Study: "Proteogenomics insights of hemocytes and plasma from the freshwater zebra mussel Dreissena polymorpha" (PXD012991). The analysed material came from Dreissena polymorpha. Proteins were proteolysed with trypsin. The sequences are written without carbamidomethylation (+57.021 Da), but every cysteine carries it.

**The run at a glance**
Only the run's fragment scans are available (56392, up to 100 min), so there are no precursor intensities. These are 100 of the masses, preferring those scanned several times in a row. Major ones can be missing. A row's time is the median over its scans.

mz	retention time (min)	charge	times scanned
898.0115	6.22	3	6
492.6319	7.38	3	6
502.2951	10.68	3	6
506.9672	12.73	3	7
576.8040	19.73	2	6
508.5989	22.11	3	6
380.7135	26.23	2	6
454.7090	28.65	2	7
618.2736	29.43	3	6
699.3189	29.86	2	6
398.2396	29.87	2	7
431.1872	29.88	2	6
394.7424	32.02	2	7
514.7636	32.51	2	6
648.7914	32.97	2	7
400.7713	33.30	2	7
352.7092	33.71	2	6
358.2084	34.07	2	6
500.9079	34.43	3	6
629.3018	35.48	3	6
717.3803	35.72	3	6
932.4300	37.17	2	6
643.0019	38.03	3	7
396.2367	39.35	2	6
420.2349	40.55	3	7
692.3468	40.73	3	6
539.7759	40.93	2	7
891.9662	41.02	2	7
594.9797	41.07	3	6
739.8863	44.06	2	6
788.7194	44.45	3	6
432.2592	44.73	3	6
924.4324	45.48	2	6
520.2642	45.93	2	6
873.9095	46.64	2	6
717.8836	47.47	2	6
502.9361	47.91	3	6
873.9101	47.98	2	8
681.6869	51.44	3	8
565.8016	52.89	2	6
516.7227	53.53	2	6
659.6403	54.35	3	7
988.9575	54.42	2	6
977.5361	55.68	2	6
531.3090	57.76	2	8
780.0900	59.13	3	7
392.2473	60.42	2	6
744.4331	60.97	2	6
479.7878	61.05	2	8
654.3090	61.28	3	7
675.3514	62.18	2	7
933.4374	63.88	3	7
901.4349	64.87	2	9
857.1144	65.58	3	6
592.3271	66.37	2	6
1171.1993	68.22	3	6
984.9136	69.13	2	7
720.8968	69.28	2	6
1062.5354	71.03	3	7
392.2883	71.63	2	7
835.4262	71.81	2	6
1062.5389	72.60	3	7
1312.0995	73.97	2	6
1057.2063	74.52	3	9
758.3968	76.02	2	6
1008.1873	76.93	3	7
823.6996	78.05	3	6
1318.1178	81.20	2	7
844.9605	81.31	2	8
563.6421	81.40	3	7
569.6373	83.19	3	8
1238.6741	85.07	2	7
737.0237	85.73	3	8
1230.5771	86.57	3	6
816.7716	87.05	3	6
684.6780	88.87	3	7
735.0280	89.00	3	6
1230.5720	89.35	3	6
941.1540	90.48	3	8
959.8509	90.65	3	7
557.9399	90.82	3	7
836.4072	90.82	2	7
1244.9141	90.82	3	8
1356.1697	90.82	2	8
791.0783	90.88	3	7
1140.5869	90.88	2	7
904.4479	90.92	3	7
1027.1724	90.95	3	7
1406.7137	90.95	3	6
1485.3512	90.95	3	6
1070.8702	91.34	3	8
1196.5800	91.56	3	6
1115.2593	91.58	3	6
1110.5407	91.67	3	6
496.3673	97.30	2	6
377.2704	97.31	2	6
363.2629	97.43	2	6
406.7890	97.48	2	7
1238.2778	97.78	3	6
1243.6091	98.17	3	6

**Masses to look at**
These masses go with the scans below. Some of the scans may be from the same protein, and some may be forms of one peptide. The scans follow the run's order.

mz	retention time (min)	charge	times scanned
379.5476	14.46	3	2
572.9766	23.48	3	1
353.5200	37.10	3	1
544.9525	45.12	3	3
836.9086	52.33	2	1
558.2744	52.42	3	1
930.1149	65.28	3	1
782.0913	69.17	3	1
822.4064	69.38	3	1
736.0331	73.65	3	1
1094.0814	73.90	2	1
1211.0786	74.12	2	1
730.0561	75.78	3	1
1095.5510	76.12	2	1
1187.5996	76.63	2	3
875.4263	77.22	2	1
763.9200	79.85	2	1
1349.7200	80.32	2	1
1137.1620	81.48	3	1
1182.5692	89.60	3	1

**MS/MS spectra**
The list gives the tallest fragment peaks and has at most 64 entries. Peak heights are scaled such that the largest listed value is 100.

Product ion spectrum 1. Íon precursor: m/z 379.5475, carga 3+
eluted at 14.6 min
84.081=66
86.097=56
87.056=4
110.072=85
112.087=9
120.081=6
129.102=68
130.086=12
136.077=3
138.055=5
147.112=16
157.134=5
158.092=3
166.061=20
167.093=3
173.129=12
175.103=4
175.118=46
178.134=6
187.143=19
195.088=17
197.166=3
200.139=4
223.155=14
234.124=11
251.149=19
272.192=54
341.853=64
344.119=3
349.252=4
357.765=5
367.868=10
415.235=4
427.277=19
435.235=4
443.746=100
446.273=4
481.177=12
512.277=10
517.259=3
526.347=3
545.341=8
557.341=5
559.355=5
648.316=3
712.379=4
Call: LHGGNDVIRR, 98%
Peak labels: 175.118 y1+, 272.192 y4++, 415.235 y7++, 443.746 y8++, 512.277 y9++, 341.853 y9+++, 251.149 b2+, 158.092 y1-NH3+, 427.277 y3-NH3+, 526.347 y4-NH3+, 435.235 y8-NH3++, 223.155 a2+, 167.093 int HG-CO, 195.088 int HG, 344.119 int GGND, 86.097 immonium L/I, 87.056 immonium N, 110.072 immonium H, 112.087 immonium R-NH3

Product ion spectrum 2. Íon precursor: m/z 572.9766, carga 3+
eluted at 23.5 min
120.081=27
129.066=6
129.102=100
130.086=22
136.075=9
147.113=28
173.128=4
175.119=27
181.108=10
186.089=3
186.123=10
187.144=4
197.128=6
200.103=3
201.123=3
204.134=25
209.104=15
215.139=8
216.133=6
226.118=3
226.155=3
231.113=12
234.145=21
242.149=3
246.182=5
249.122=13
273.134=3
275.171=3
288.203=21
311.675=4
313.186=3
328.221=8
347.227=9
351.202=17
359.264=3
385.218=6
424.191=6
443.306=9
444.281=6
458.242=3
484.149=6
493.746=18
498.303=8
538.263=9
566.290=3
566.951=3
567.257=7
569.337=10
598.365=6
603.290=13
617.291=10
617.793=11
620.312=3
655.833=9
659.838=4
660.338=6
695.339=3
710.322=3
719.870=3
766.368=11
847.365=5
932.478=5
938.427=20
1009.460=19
Call: KQQLAQANNM(ox)QVLSK, 90%
Peak labels: 147.113 y1+, 234.145 y2+, 347.227 y3+, 385.218 b3+, 498.303 b4+, 569.337 b5+, 129.102 y1-H2O+, 130.086 y1-NH3+, 216.133 y2-H2O+, 215.139 y4-NH3++, 120.081 b2-H2O++, 313.186 int QLA

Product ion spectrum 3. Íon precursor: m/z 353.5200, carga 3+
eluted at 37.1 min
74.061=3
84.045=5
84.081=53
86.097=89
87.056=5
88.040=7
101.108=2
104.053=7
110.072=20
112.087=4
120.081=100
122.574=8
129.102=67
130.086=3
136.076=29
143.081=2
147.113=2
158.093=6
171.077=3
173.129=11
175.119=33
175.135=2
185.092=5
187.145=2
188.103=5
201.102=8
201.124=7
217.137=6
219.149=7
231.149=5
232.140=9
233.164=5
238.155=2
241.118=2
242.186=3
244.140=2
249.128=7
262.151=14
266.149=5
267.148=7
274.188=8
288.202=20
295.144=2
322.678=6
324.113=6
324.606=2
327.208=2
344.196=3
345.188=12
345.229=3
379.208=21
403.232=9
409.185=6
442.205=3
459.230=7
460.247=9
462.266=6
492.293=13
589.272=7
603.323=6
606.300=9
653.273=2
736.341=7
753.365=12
Call: LKFFNM(ox)SR, 95%
Peak labels: 175.119 y1+, 262.151 y2+, 409.185 y3+, 242.186 b2+, 158.093 y1-NH3+, 244.140 y2-H2O+, 122.574 y2-H2O++, 345.188 y3-CH4SO+, 459.230 y4-CH4SO+, 606.300 y5-CH4SO+, 653.273 y5-NH3+, 753.365 y6-CH4SO+, 84.081 immonium K-NH3, 86.097 immonium L/I, 87.056 immonium N, 101.108 immonium K, 104.053 immonium M, 112.087 immonium R-NH3, 120.081 immonium F

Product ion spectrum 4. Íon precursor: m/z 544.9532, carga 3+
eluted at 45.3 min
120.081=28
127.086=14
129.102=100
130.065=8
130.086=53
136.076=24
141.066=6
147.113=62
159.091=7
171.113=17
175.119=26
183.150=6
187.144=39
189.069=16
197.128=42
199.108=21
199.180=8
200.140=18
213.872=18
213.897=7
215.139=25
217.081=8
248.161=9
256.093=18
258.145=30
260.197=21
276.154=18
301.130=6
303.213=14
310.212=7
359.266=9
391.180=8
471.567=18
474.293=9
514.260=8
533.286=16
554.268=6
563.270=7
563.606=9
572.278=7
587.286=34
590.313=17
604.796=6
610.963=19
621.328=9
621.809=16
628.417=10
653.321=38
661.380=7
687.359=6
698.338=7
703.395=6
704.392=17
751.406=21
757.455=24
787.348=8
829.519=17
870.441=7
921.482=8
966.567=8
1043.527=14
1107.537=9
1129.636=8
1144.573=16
Call: ITLPTGEAM(ox)LAKDEK, 99%
Peak labels: 147.113 y1+, 276.154 y2+, 391.180 y3+, 590.313 y5+, 703.395 y6+, 921.482 y8+, 1107.537 y10+, 554.268 y10++, 604.796 y11++, 653.321 y12++, 215.139 b2+, 1043.527 b10+, 129.102 y1-H2O+, 130.086 y1-NH3+, 258.145 y2-H2O+, 197.128 b2-H2O+, 310.212 b3-H2O+, 187.144 a2+
Another precursor seems to contribute: MGSEVYHNLKDVIK, 3+, precursor 544.95. Ions: 189.069 b2+, 260.197 y2+, 359.266 y3+, 474.293 y4+, 966.567 y8+, 1129.636 y9+

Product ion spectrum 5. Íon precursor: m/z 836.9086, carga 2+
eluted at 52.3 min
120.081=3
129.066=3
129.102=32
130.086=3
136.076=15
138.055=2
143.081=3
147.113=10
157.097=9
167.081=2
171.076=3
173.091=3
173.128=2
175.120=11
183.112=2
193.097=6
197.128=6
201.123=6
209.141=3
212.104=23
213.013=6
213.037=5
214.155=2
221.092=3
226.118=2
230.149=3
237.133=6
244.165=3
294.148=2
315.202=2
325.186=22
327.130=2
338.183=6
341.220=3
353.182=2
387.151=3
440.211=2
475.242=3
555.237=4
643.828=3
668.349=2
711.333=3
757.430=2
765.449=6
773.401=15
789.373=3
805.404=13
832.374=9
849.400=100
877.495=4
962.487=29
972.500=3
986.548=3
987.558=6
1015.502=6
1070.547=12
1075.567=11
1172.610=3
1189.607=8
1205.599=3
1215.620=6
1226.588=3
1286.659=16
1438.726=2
Call: GVDDPNLLPNYHYR, 99%
Peak labels: 175.120 y1+, 338.183 y2+, 475.242 y3+, 849.400 y6+, 962.487 y7+, 1075.567 y8+, 1189.607 y9+, 1286.659 y10+, 643.828 y10++, 157.097 b2+, 387.151 b4+, 711.333 b7+, 832.374 y6-NH3+, 129.102 a2+, 212.104 int PN, 325.186 int PNL, 327.130 int DPN, 341.220 int NLL, 440.211 int DPNL, 136.076 immonium Y

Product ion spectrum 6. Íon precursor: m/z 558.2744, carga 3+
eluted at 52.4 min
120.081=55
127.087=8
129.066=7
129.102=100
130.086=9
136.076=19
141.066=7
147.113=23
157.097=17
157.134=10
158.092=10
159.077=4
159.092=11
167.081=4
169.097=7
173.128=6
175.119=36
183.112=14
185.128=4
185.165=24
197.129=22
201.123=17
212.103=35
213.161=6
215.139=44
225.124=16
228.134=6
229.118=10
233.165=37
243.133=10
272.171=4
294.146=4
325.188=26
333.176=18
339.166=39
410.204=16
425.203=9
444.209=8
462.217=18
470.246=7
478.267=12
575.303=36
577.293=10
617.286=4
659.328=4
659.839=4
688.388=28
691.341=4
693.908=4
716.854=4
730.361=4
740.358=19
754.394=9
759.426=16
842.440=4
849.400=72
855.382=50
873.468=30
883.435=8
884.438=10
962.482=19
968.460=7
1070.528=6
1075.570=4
Same neutral mass as scan 5, at another charge and at about the same time. Recurring here: scan 5's b2+, y1+, y6+, y7+ and y8+.
Call: GVDDPNLLPNYHYR, 90%
Peak labels: 175.119 y1+, 849.400 y6+, 425.203 y6++, 962.482 y7+, 1075.570 y8+, 157.097 b2+, 158.092 y1-NH3+, 129.102 a2+, 325.188 int PNL, 136.076 immonium Y

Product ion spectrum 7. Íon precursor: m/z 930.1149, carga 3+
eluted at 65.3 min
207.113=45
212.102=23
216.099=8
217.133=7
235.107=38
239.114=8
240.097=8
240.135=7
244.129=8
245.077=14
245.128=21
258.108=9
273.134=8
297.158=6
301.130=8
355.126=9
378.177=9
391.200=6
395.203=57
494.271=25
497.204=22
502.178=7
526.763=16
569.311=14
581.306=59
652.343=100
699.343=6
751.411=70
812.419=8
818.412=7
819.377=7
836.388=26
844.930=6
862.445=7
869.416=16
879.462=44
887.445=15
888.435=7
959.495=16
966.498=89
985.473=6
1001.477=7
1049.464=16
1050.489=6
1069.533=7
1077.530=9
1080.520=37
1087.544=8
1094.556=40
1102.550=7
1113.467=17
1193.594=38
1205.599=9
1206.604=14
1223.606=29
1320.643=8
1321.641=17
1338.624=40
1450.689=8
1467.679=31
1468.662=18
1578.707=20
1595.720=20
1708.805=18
Call: YAFDKPNPFIQEDEQSQVASVGYR, 99%
Peak labels: 395.203 y3+, 494.271 y4+, 581.306 y5+, 652.343 y6+, 751.411 y7+, 879.462 y8+, 966.498 y9+, 1094.556 y10+, 1223.606 y11+, 1338.624 y12+, 1467.679 y13+, 1595.720 y14+, 1708.805 y15+, 235.107 b2+, 497.204 b4+, 836.388 b7+, 1080.520 b9+, 1193.594 b10+, 1321.641 b11+, 1450.689 b12+, 378.177 y3-NH3+, 862.445 y8-NH3+, 1077.530 y10-NH3+, 1205.599 y11-H2O+, 1320.643 y12-H2O+, 1578.707 y14-NH3+, 819.377 b7-NH3+, 207.113 a2+, 212.102 int PN, 216.099 int QS, 217.133 int PF-CO, 240.097 int QE-H2O, 244.129 int DK, 245.077 int ED, 245.128 int PF, 258.108 int QE, 391.200 int FDK, 502.178 int QEDE

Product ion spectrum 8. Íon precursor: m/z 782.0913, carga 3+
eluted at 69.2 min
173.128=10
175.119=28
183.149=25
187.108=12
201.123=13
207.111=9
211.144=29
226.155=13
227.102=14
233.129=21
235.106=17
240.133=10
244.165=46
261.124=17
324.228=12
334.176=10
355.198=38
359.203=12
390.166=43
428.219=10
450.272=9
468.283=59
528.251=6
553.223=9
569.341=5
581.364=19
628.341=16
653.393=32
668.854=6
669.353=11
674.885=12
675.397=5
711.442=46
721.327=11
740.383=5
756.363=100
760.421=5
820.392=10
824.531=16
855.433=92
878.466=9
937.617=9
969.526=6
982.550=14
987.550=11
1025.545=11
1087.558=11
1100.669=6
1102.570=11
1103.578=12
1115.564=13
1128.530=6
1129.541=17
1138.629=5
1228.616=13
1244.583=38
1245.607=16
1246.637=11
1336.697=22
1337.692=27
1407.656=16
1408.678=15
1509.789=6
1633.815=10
Call: RNEQLDVPYEYLLPEKIPK, 99%
Peak labels: 244.165 y2+, 711.442 y6+, 824.531 y7+, 937.617 y8+, 1100.669 y9+, 528.251 b4+, 756.363 b6+, 855.433 b7+, 428.219 b7++, 1115.564 b9+, 1244.583 b10+, 1407.656 b11+, 1633.815 b13+, 226.155 y2-H2O+, 1087.558 a9+, 324.228 int LLP, 355.198 int PEK, 390.166 int PYE, 468.283 int LPEK

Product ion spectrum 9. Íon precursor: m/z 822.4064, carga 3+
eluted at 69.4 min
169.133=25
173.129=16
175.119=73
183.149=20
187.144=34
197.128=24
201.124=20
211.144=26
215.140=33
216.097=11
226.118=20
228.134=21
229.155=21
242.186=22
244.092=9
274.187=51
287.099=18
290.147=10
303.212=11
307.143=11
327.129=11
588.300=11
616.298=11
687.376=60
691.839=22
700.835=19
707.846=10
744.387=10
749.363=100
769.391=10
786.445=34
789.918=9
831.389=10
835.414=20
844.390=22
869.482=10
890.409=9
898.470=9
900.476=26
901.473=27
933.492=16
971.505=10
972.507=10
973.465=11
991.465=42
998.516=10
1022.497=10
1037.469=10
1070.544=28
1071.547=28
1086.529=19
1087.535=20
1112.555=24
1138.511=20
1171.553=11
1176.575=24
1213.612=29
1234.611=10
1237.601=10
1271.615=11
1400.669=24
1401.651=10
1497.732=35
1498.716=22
Call: CSKPLEEFPVTNEM(ox)VGNLLDR selected as M+1, 90%
Peak labels: 175.119 y1+, 290.147 y2+, 687.376 y6+, 786.445 y7+, 933.492 y8+, 1176.575 y10+, 844.390 b7+, 991.465 b8+, 869.482 y8-CH4SO+, 1271.615 b11-NH3+, 1022.497 b18-H2O++, 616.298 int PLEEF

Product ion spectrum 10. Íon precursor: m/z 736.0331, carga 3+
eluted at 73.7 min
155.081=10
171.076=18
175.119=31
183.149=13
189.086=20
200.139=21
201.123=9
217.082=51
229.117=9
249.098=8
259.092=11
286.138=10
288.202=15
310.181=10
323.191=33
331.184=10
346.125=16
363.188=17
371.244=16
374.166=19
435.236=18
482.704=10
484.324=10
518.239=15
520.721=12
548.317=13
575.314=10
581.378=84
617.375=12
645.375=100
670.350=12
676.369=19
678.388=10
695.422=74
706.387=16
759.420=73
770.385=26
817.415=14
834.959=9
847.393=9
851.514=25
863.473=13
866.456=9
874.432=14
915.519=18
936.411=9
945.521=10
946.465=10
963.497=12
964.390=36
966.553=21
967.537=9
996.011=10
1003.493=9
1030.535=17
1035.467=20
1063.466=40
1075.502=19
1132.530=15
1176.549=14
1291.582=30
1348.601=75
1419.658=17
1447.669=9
Call: TDEEFGREVLDGVNPIM(ox)IR, 99%
Peak labels: 175.119 y1+, 288.202 y2+, 435.236 y3+, 548.317 y4+, 645.375 y5+, 323.191 y5++, 759.420 y6+, 915.519 y8+, 1030.535 y9+, 866.456 y15++, 217.082 b2+, 346.125 b3+, 964.390 b8+, 482.704 b8++, 1063.466 b9+, 1176.549 b10+, 1291.582 b11+, 1348.601 b12+, 1447.669 b13+, 484.324 y4-CH4SO+, 581.378 y5-CH4SO+, 695.422 y6-CH4SO+, 851.514 y8-CH4SO+, 189.086 a2+, 936.411 a8+, 1035.467 a9+, 201.123 int EV-CO, 229.117 int EV, 259.092 int EE, 286.138 int LDG

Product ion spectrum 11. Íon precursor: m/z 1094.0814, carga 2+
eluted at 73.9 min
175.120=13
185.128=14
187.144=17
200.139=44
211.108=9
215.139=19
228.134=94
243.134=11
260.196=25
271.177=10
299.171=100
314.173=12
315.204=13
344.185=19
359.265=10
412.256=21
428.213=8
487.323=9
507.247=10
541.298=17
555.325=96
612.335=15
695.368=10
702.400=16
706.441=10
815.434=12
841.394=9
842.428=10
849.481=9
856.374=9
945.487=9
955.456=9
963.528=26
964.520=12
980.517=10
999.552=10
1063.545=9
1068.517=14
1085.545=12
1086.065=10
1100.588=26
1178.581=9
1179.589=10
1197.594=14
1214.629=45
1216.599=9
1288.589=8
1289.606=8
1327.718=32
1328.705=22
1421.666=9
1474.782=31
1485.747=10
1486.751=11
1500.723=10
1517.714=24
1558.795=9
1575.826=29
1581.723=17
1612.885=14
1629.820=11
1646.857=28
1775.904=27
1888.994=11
Call: NLALEATFINHNFSQQVLK, 99%
Peak labels: 260.196 y2+, 359.265 y3+, 487.323 y4+, 849.481 y7+, 963.528 y8+, 1100.588 y9+, 1214.629 y10+, 1327.718 y11+, 1474.782 y12+, 1575.826 y13+, 1646.857 y14+, 1775.904 y15+, 1888.994 y16+, 980.517 y17++, 228.134 b2+, 299.171 b3+, 412.256 b4+, 541.298 b5+, 612.335 b6+, 1485.747 b13+, 1197.594 y10-NH3+, 1558.795 y13-NH3+, 211.108 b2-NH3+, 695.368 b7-H2O+, 200.139 a2+, 271.177 a3+, 185.128 int LA, 215.139 int LE-CO, 243.134 int LE, 314.173 int ALE, 1486.751 b13+ isotope

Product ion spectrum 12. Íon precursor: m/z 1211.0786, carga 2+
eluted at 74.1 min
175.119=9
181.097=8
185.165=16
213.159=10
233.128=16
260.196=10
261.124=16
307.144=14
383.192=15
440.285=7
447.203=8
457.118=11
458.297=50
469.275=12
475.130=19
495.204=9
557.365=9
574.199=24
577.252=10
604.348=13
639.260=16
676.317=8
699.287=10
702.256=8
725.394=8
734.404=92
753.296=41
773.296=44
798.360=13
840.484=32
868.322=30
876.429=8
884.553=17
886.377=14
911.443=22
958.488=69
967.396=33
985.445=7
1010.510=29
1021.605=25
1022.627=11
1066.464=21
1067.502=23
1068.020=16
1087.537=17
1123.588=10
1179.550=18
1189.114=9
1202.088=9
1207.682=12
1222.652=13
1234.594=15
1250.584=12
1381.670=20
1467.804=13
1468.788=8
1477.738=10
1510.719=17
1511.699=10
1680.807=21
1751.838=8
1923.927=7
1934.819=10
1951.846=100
Call: EASPLGDAGLEFFEPGKVNQCR, 99%
Peak labels: 175.119 y1+, 577.252 y4+, 676.317 y5+, 958.488 y8+, 1087.537 y9+, 1234.594 y10+, 1381.670 y11+, 1510.719 y12+, 1680.807 y14+, 1751.838 y15+, 876.429 y15++, 1923.927 y17+, 1067.502 y19++, 798.360 b9+, 911.443 b10+, 1202.088 parent-H2O++, 383.192 int PLGD

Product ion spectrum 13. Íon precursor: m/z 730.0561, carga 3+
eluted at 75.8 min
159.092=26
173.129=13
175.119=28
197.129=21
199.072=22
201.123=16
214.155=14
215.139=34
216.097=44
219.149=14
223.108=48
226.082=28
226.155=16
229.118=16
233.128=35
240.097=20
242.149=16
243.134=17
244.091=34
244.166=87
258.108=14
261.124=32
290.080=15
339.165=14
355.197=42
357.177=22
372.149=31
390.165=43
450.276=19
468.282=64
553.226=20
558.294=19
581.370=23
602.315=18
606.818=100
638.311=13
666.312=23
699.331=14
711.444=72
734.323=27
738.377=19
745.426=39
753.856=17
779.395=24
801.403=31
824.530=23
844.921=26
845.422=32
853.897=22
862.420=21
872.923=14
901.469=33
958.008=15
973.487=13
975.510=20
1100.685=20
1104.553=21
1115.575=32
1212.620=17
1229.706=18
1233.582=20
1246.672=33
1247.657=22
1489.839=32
Compared with scan 8, this peptide measures about 156.11 Da lighter. Recurring here: that scan's y2+, y6+, y7+ and y9+. Moved by the same mass: scan 8's b4+ to 372.149 (b3+ here), b7+ to 699.331 (b6+ here).
Call: NEQLDVPYEYLLPEKIPK, 90%
Peak labels: 244.166 y2+, 711.444 y6+, 824.530 y7+, 1100.685 y9+, 1229.706 y10+, 1489.839 y12+, 745.426 y12++, 244.091 b2+, 372.149 b3+, 699.331 b6+, 226.155 y2-H2O+, 226.082 b2-H2O+, 216.097 a2+, 355.197 int PEK, 357.177 int QLD, 390.165 int PYE, 468.282 int LPEK, 666.312 int PYEYL, 779.395 int PYEYLL
Another precursor seems to contribute: LEQLAESWEELKNMAENR, 3+, precursor 730.69. Ions: 175.119 y1+, 243.134 b2+, 734.323 y6+, 862.420 y7+, 975.510 y8+, 1104.553 y9+

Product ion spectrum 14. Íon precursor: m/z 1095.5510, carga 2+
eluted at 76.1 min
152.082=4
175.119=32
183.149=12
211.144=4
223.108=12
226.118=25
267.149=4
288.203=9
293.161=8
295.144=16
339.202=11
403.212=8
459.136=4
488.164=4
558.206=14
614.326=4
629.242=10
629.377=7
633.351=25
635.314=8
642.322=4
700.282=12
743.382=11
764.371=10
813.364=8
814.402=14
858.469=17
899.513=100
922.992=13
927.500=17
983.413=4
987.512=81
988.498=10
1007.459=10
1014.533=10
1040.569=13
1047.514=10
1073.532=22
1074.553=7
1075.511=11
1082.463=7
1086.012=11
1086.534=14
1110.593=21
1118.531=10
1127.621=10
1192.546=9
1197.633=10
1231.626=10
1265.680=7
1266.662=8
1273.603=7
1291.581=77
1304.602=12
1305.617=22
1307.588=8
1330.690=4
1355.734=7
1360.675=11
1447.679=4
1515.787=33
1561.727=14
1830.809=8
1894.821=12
Against scan 10, this peptide measures about 15.99 Da lighter. Recurring here: scan 10's b11+, b13+, y1+ and y2+. Moved by the same mass, divided by the ion's charge: that scan's y5+ to 629.377, y8+ to 899.513, y9+ to 1014.533, y15++ to 858.469.
Call: TDEEFGREVLDGVNPIMIR, 99%
Peak labels: 175.119 y1+, 288.203 y2+, 629.377 y5+, 899.513 y8+, 1014.533 y9+, 1127.621 y10+, 1355.734 y12+, 858.469 y15++, 922.992 y16++, 987.512 y17++, 1291.581 b11+, 1447.679 b13+, 1561.727 b14+, 1110.593 y10-NH3+, 1086.534 parent-H2O++, 183.149 int PI-CO, 211.144 int PI

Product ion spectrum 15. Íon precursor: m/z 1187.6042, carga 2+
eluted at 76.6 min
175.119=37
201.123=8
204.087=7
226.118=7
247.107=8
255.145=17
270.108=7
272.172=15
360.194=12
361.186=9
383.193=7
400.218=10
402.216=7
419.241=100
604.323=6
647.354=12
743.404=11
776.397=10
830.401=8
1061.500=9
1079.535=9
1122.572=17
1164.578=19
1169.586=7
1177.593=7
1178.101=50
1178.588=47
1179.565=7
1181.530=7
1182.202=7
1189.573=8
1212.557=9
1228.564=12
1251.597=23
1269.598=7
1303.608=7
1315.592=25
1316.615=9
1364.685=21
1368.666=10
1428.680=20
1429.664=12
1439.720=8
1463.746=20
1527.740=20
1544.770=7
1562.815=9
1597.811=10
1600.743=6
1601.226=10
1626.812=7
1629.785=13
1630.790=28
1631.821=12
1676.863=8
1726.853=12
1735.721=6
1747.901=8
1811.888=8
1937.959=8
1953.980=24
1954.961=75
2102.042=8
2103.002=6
Call: EASVTVRPNWEVVEELDFPR selected as M+2, 90%
Peak labels: 175.119 y1+, 272.172 y2+, 419.241 y3+, 647.354 y5+, 776.397 y6+, 1629.785 y13+, 743.404 b7+, 1269.598 b11+, 1368.666 b12+, 1953.980 b17+, 255.145 y2-NH3+, 402.216 y3-NH3+, 270.108 b3-H2O+, 1122.572 b10-H2O+, 1251.597 b11-H2O+, 1177.593 parent-H2O++, 1178.101 parent-NH3++, 1630.790 y13+ isotope

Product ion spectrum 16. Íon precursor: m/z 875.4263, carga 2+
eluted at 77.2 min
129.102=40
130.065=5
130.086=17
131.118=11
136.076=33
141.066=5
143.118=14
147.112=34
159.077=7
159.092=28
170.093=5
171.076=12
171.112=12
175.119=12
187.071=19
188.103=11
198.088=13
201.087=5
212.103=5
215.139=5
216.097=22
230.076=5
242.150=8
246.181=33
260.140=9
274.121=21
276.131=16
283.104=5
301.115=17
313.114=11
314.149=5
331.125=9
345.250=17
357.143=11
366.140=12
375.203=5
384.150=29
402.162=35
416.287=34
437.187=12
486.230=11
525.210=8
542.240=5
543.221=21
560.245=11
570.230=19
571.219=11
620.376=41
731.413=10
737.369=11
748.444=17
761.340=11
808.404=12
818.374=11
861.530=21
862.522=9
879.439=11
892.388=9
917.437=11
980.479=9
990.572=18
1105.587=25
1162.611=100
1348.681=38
Call: ADNTWGDELQGFAVVK, 99%
Peak labels: 147.112 y1+, 246.181 y2+, 345.250 y3+, 416.287 y4+, 620.376 y6+, 1105.587 y10+, 1162.611 y11+, 1348.681 y12+, 187.071 b2+, 301.115 b3+, 402.162 b4+, 129.102 y1-H2O+, 130.086 y1-NH3+, 731.413 y7-NH3+, 283.104 b3-H2O+, 384.150 b4-H2O+, 570.230 b5-H2O+, 571.219 b5-NH3+, 159.077 a2+, 143.118 int AV-CO, 171.112 int AV, 188.103 int NT-CO, 198.088 int NT-H2O, 216.097 int NT, 230.076 int DN, 242.150 int LQ, 313.114 int DNT-H2O, 331.125 int DNT, 375.203 int GFAV, 159.092 immonium W

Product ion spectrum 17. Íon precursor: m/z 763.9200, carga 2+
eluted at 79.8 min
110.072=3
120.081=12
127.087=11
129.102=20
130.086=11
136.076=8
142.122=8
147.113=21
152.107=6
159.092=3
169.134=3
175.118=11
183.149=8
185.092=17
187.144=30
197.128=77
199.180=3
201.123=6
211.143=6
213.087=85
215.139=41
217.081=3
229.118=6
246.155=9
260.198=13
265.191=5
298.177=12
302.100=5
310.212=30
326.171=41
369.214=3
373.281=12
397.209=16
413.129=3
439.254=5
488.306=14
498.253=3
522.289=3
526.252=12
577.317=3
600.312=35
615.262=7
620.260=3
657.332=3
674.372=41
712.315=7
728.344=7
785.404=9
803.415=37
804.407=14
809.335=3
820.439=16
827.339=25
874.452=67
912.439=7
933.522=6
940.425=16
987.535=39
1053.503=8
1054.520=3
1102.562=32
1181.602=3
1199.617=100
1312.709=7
Call: LTLPDIAEGEDLLK, 99%
Peak labels: 147.113 y1+, 260.198 y2+, 373.281 y3+, 488.306 y4+, 674.372 y6+, 803.415 y7+, 874.452 y8+, 987.535 y9+, 1102.562 y10+, 1199.617 y11+, 600.312 y11++, 1312.709 y12+, 215.139 b2+, 129.102 y1-H2O+, 130.086 y1-NH3+, 785.404 y7-H2O+, 1181.602 y11-H2O+, 197.128 b2-H2O+, 310.212 b3-H2O+, 522.289 b5-H2O+, 187.144 a2+, 183.149 int LP-CO, 185.092 int PD-CO, 201.123 int DI-CO, 211.143 int LP, 213.087 int PD, 229.118 int DI, 302.100 int GED, 326.171 int LPD, 397.209 int PDIA, 439.254 int LPDI, 526.252 int PDIAE

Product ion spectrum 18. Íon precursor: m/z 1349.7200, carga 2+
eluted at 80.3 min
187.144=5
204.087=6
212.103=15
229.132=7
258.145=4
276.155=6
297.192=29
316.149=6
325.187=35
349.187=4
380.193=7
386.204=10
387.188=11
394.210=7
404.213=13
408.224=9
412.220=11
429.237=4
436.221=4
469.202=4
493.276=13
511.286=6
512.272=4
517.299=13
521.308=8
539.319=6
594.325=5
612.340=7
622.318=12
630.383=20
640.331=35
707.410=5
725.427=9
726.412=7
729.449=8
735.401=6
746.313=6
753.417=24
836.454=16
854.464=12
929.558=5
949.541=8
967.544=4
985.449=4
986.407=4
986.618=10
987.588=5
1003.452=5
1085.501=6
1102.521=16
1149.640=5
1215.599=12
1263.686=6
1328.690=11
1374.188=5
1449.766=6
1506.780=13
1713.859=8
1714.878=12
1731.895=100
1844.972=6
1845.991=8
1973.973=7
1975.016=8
Call: TLPGGISVEIPQGGENYGSLVLIQEK, 99%
Peak labels: 276.155 y2+, 404.213 y3+, 517.299 y4+, 630.383 y5+, 729.449 y6+, 929.558 y8+, 1149.640 y10+, 1263.686 y11+, 1449.766 y13+, 1506.780 y14+, 1731.895 y16+, 1844.972 y17+, 539.319 b6+, 725.427 b8+, 854.464 b9+, 967.544 b10+, 258.145 y2-H2O+, 386.204 y3-H2O+, 387.188 y3-NH3+, 1713.859 y16-H2O+, 1714.878 y16-NH3+, 408.224 b5-H2O+, 521.308 b6-H2O+, 707.410 b8-H2O+, 836.454 b9-H2O+, 949.541 b10-H2O+, 187.144 a2+, 212.103 int PGG, 316.149 int SVE, 325.187 int LPGG, 412.220 int PGGIS, 429.237 int ISVE, 469.202 int PQGGE, 511.286 int PGGISV, 1845.991 y17+ isotope

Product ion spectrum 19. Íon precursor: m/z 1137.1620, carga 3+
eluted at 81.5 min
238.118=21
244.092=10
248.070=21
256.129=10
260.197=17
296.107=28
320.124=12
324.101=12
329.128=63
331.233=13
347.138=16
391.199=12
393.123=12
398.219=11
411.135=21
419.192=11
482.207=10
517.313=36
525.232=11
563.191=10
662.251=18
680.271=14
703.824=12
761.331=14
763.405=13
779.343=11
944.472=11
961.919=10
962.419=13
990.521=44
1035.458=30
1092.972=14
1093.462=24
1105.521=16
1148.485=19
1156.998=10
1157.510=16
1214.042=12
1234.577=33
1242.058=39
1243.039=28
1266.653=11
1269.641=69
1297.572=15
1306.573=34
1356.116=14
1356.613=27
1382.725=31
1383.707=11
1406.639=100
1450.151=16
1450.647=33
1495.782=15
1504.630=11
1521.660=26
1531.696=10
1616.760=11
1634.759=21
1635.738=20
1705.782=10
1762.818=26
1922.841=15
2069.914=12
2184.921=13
Call: VSCYSTVEGLQDFCGALDGDEDAMRDWALK selected as M+1, 99%
Peak labels: 260.197 y2+, 331.233 y3+, 517.313 y4+, 990.521 y8+, 1234.577 y10+, 1406.639 y12+, 703.824 y12++, 1521.660 y13+, 761.331 y13++, 1634.759 y14+, 1705.782 y15+, 1762.818 y16+, 1922.841 y17+, 961.919 y17++, 2069.914 y18+, 1035.458 y18++, 2184.921 y19+, 1092.972 y19++, 1156.998 y20++, 1242.058 y22++, 1306.573 y23++, 1356.116 y24++, 1450.151 y26++, 1531.696 y27++, 347.138 b3+, 1504.630 y13-NH3+, 1616.760 y14-H2O+, 1148.485 y20-NH3++, 1297.572 y23-H2O++, 329.128 b3-H2O+, 680.271 b6-H2O+, 779.343 b7-H2O+, 244.092 int QD, 248.070 int SC, 296.107 int CY-CO, 324.101 int CY, 393.123 int SCY-H2O, 411.135 int SCY, 962.419 y17++ isotope, 1157.510 y20++ isotope, 1356.613 y24++ isotope, 1450.647 y26++ isotope

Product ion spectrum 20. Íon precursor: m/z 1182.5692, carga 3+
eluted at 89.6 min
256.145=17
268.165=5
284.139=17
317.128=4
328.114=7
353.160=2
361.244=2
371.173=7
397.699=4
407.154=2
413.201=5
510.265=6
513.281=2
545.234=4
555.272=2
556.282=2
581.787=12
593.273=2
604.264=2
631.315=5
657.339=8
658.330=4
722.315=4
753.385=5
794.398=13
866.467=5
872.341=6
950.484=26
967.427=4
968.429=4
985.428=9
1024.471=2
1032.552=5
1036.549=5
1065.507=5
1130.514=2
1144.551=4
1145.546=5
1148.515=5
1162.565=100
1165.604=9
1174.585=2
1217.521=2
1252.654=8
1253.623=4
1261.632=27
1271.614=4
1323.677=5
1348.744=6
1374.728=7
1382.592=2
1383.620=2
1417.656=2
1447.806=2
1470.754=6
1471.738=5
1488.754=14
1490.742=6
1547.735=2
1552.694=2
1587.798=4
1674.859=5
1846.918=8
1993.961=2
Call: WAKTQPGYPGQIDCANYSMLVPDLQYNQER selected as M+3, 55%; WAKTQPGYPGQIDCANYSMLPVDLQYNQER selected as M+3, 5%
The peaks leave doubt about the order of one residue pair.
Peak labels under the best match: 950.484 y7+, 1065.507 y8+, 1162.565 y9+, 581.787 y9++, 1261.632 y10+, 631.315 y10++, 1374.728 y11+, 753.385 y12++, 1144.551 y9-H2O+, 1145.546 y9-NH3+, 1488.754 y12-NH3+, 967.427 b17-NH3++, 1547.735 b27-NH3++

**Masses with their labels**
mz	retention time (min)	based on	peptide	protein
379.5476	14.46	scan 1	LHGGNDVIRR	Uncharacterized protein (A0A9D4QLQ9)
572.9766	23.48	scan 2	KQQLAQANNM(ox)QVLSK	Eukaryotic translation initiation factor 3 subunit D (A0A9D4CZB3)
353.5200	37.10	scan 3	LKFFNM(ox)SR	Uncharacterized protein (A0A9D4QLQ9)
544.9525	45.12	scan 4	ITLPTGEAM(ox)LAKDEK	Uncharacterized protein (A0A9D4QLQ9)
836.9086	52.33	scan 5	GVDDPNLLPNYHYR	Uncharacterized protein (A0A9D4QLQ9)
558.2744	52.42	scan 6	GVDDPNLLPNYHYR	Uncharacterized protein (A0A9D4QLQ9)
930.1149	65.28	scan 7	YAFDKPNPFIQEDEQSQVASVGYR	Eukaryotic translation initiation factor 3 subunit D (A0A9D4CZB3)
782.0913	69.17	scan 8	RNEQLDVPYEYLLPEKIPK	Uncharacterized protein (A0A9D4QLQ9)
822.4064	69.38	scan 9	CSKPLEEFPVTNEM(ox)VGNLLDR selected as M+1	Uncharacterized protein (A0A9D4QLQ9)
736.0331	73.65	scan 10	TDEEFGREVLDGVNPIM(ox)IR	Uncharacterized protein (A0A9D4QLQ9)
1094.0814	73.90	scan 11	NLALEATFINHNFSQQVLK	Eukaryotic translation initiation factor 3 subunit D (A0A9D4CZB3)
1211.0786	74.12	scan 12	EASPLGDAGLEFFEPGKVNQCR	Uncharacterized protein (A0A9D4QLQ9)
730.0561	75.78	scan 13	NEQLDVPYEYLLPEKIPK	Uncharacterized protein (A0A9D4QLQ9)
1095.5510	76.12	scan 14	TDEEFGREVLDGVNPIMIR	Uncharacterized protein (A0A9D4QLQ9)
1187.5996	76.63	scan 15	EASVTVRPNWEVVEELDFPR selected as M+2	Eukaryotic translation initiation factor 3 subunit D (A0A9D4CZB3)
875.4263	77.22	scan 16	ADNTWGDELQGFAVVK	Uncharacterized protein (A0A9D4QLQ9)
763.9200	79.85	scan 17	LTLPDIAEGEDLLK	Eukaryotic translation initiation factor 3 subunit D (A0A9D4CZB3)
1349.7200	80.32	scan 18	TLPGGISVEIPQGGENYGSLVLIQEK	Uncharacterized protein (A0A9D4QLQ9)
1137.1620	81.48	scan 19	VSCYSTVEGLQDFCGALDGDEDAMRDWALK selected as M+1	Uncharacterized protein (A0A9D4QLQ9)
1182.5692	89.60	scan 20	WAKTQPGYPGQIDCANYSMLVPDLQYNQER selected as M+3 (uncertain)	-

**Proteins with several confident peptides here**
- Scans 1, 3, 4, 5, 6, 8, 9, 10, 12, 13, 14, 16, 18 and 19: 12 peptides of Uncharacterized protein (DPMN_109177, A0A9D4QLQ9). These scans cover residues 57-102, 135-164, 209-218, 311-336, 466-480, 587-605, 607-627, 815-828 and 1010-1028 of its 1032 residues.
- Scans 2, 7, 11, 15 and 17: 5 peptides of Eukaryotic translation initiation factor 3 subunit D (DPMN_041389, A0A9D4CZB3). These scans cover residues 113-127, 164-183, 187-200, 316-334 and 340-363 of its 554 residues.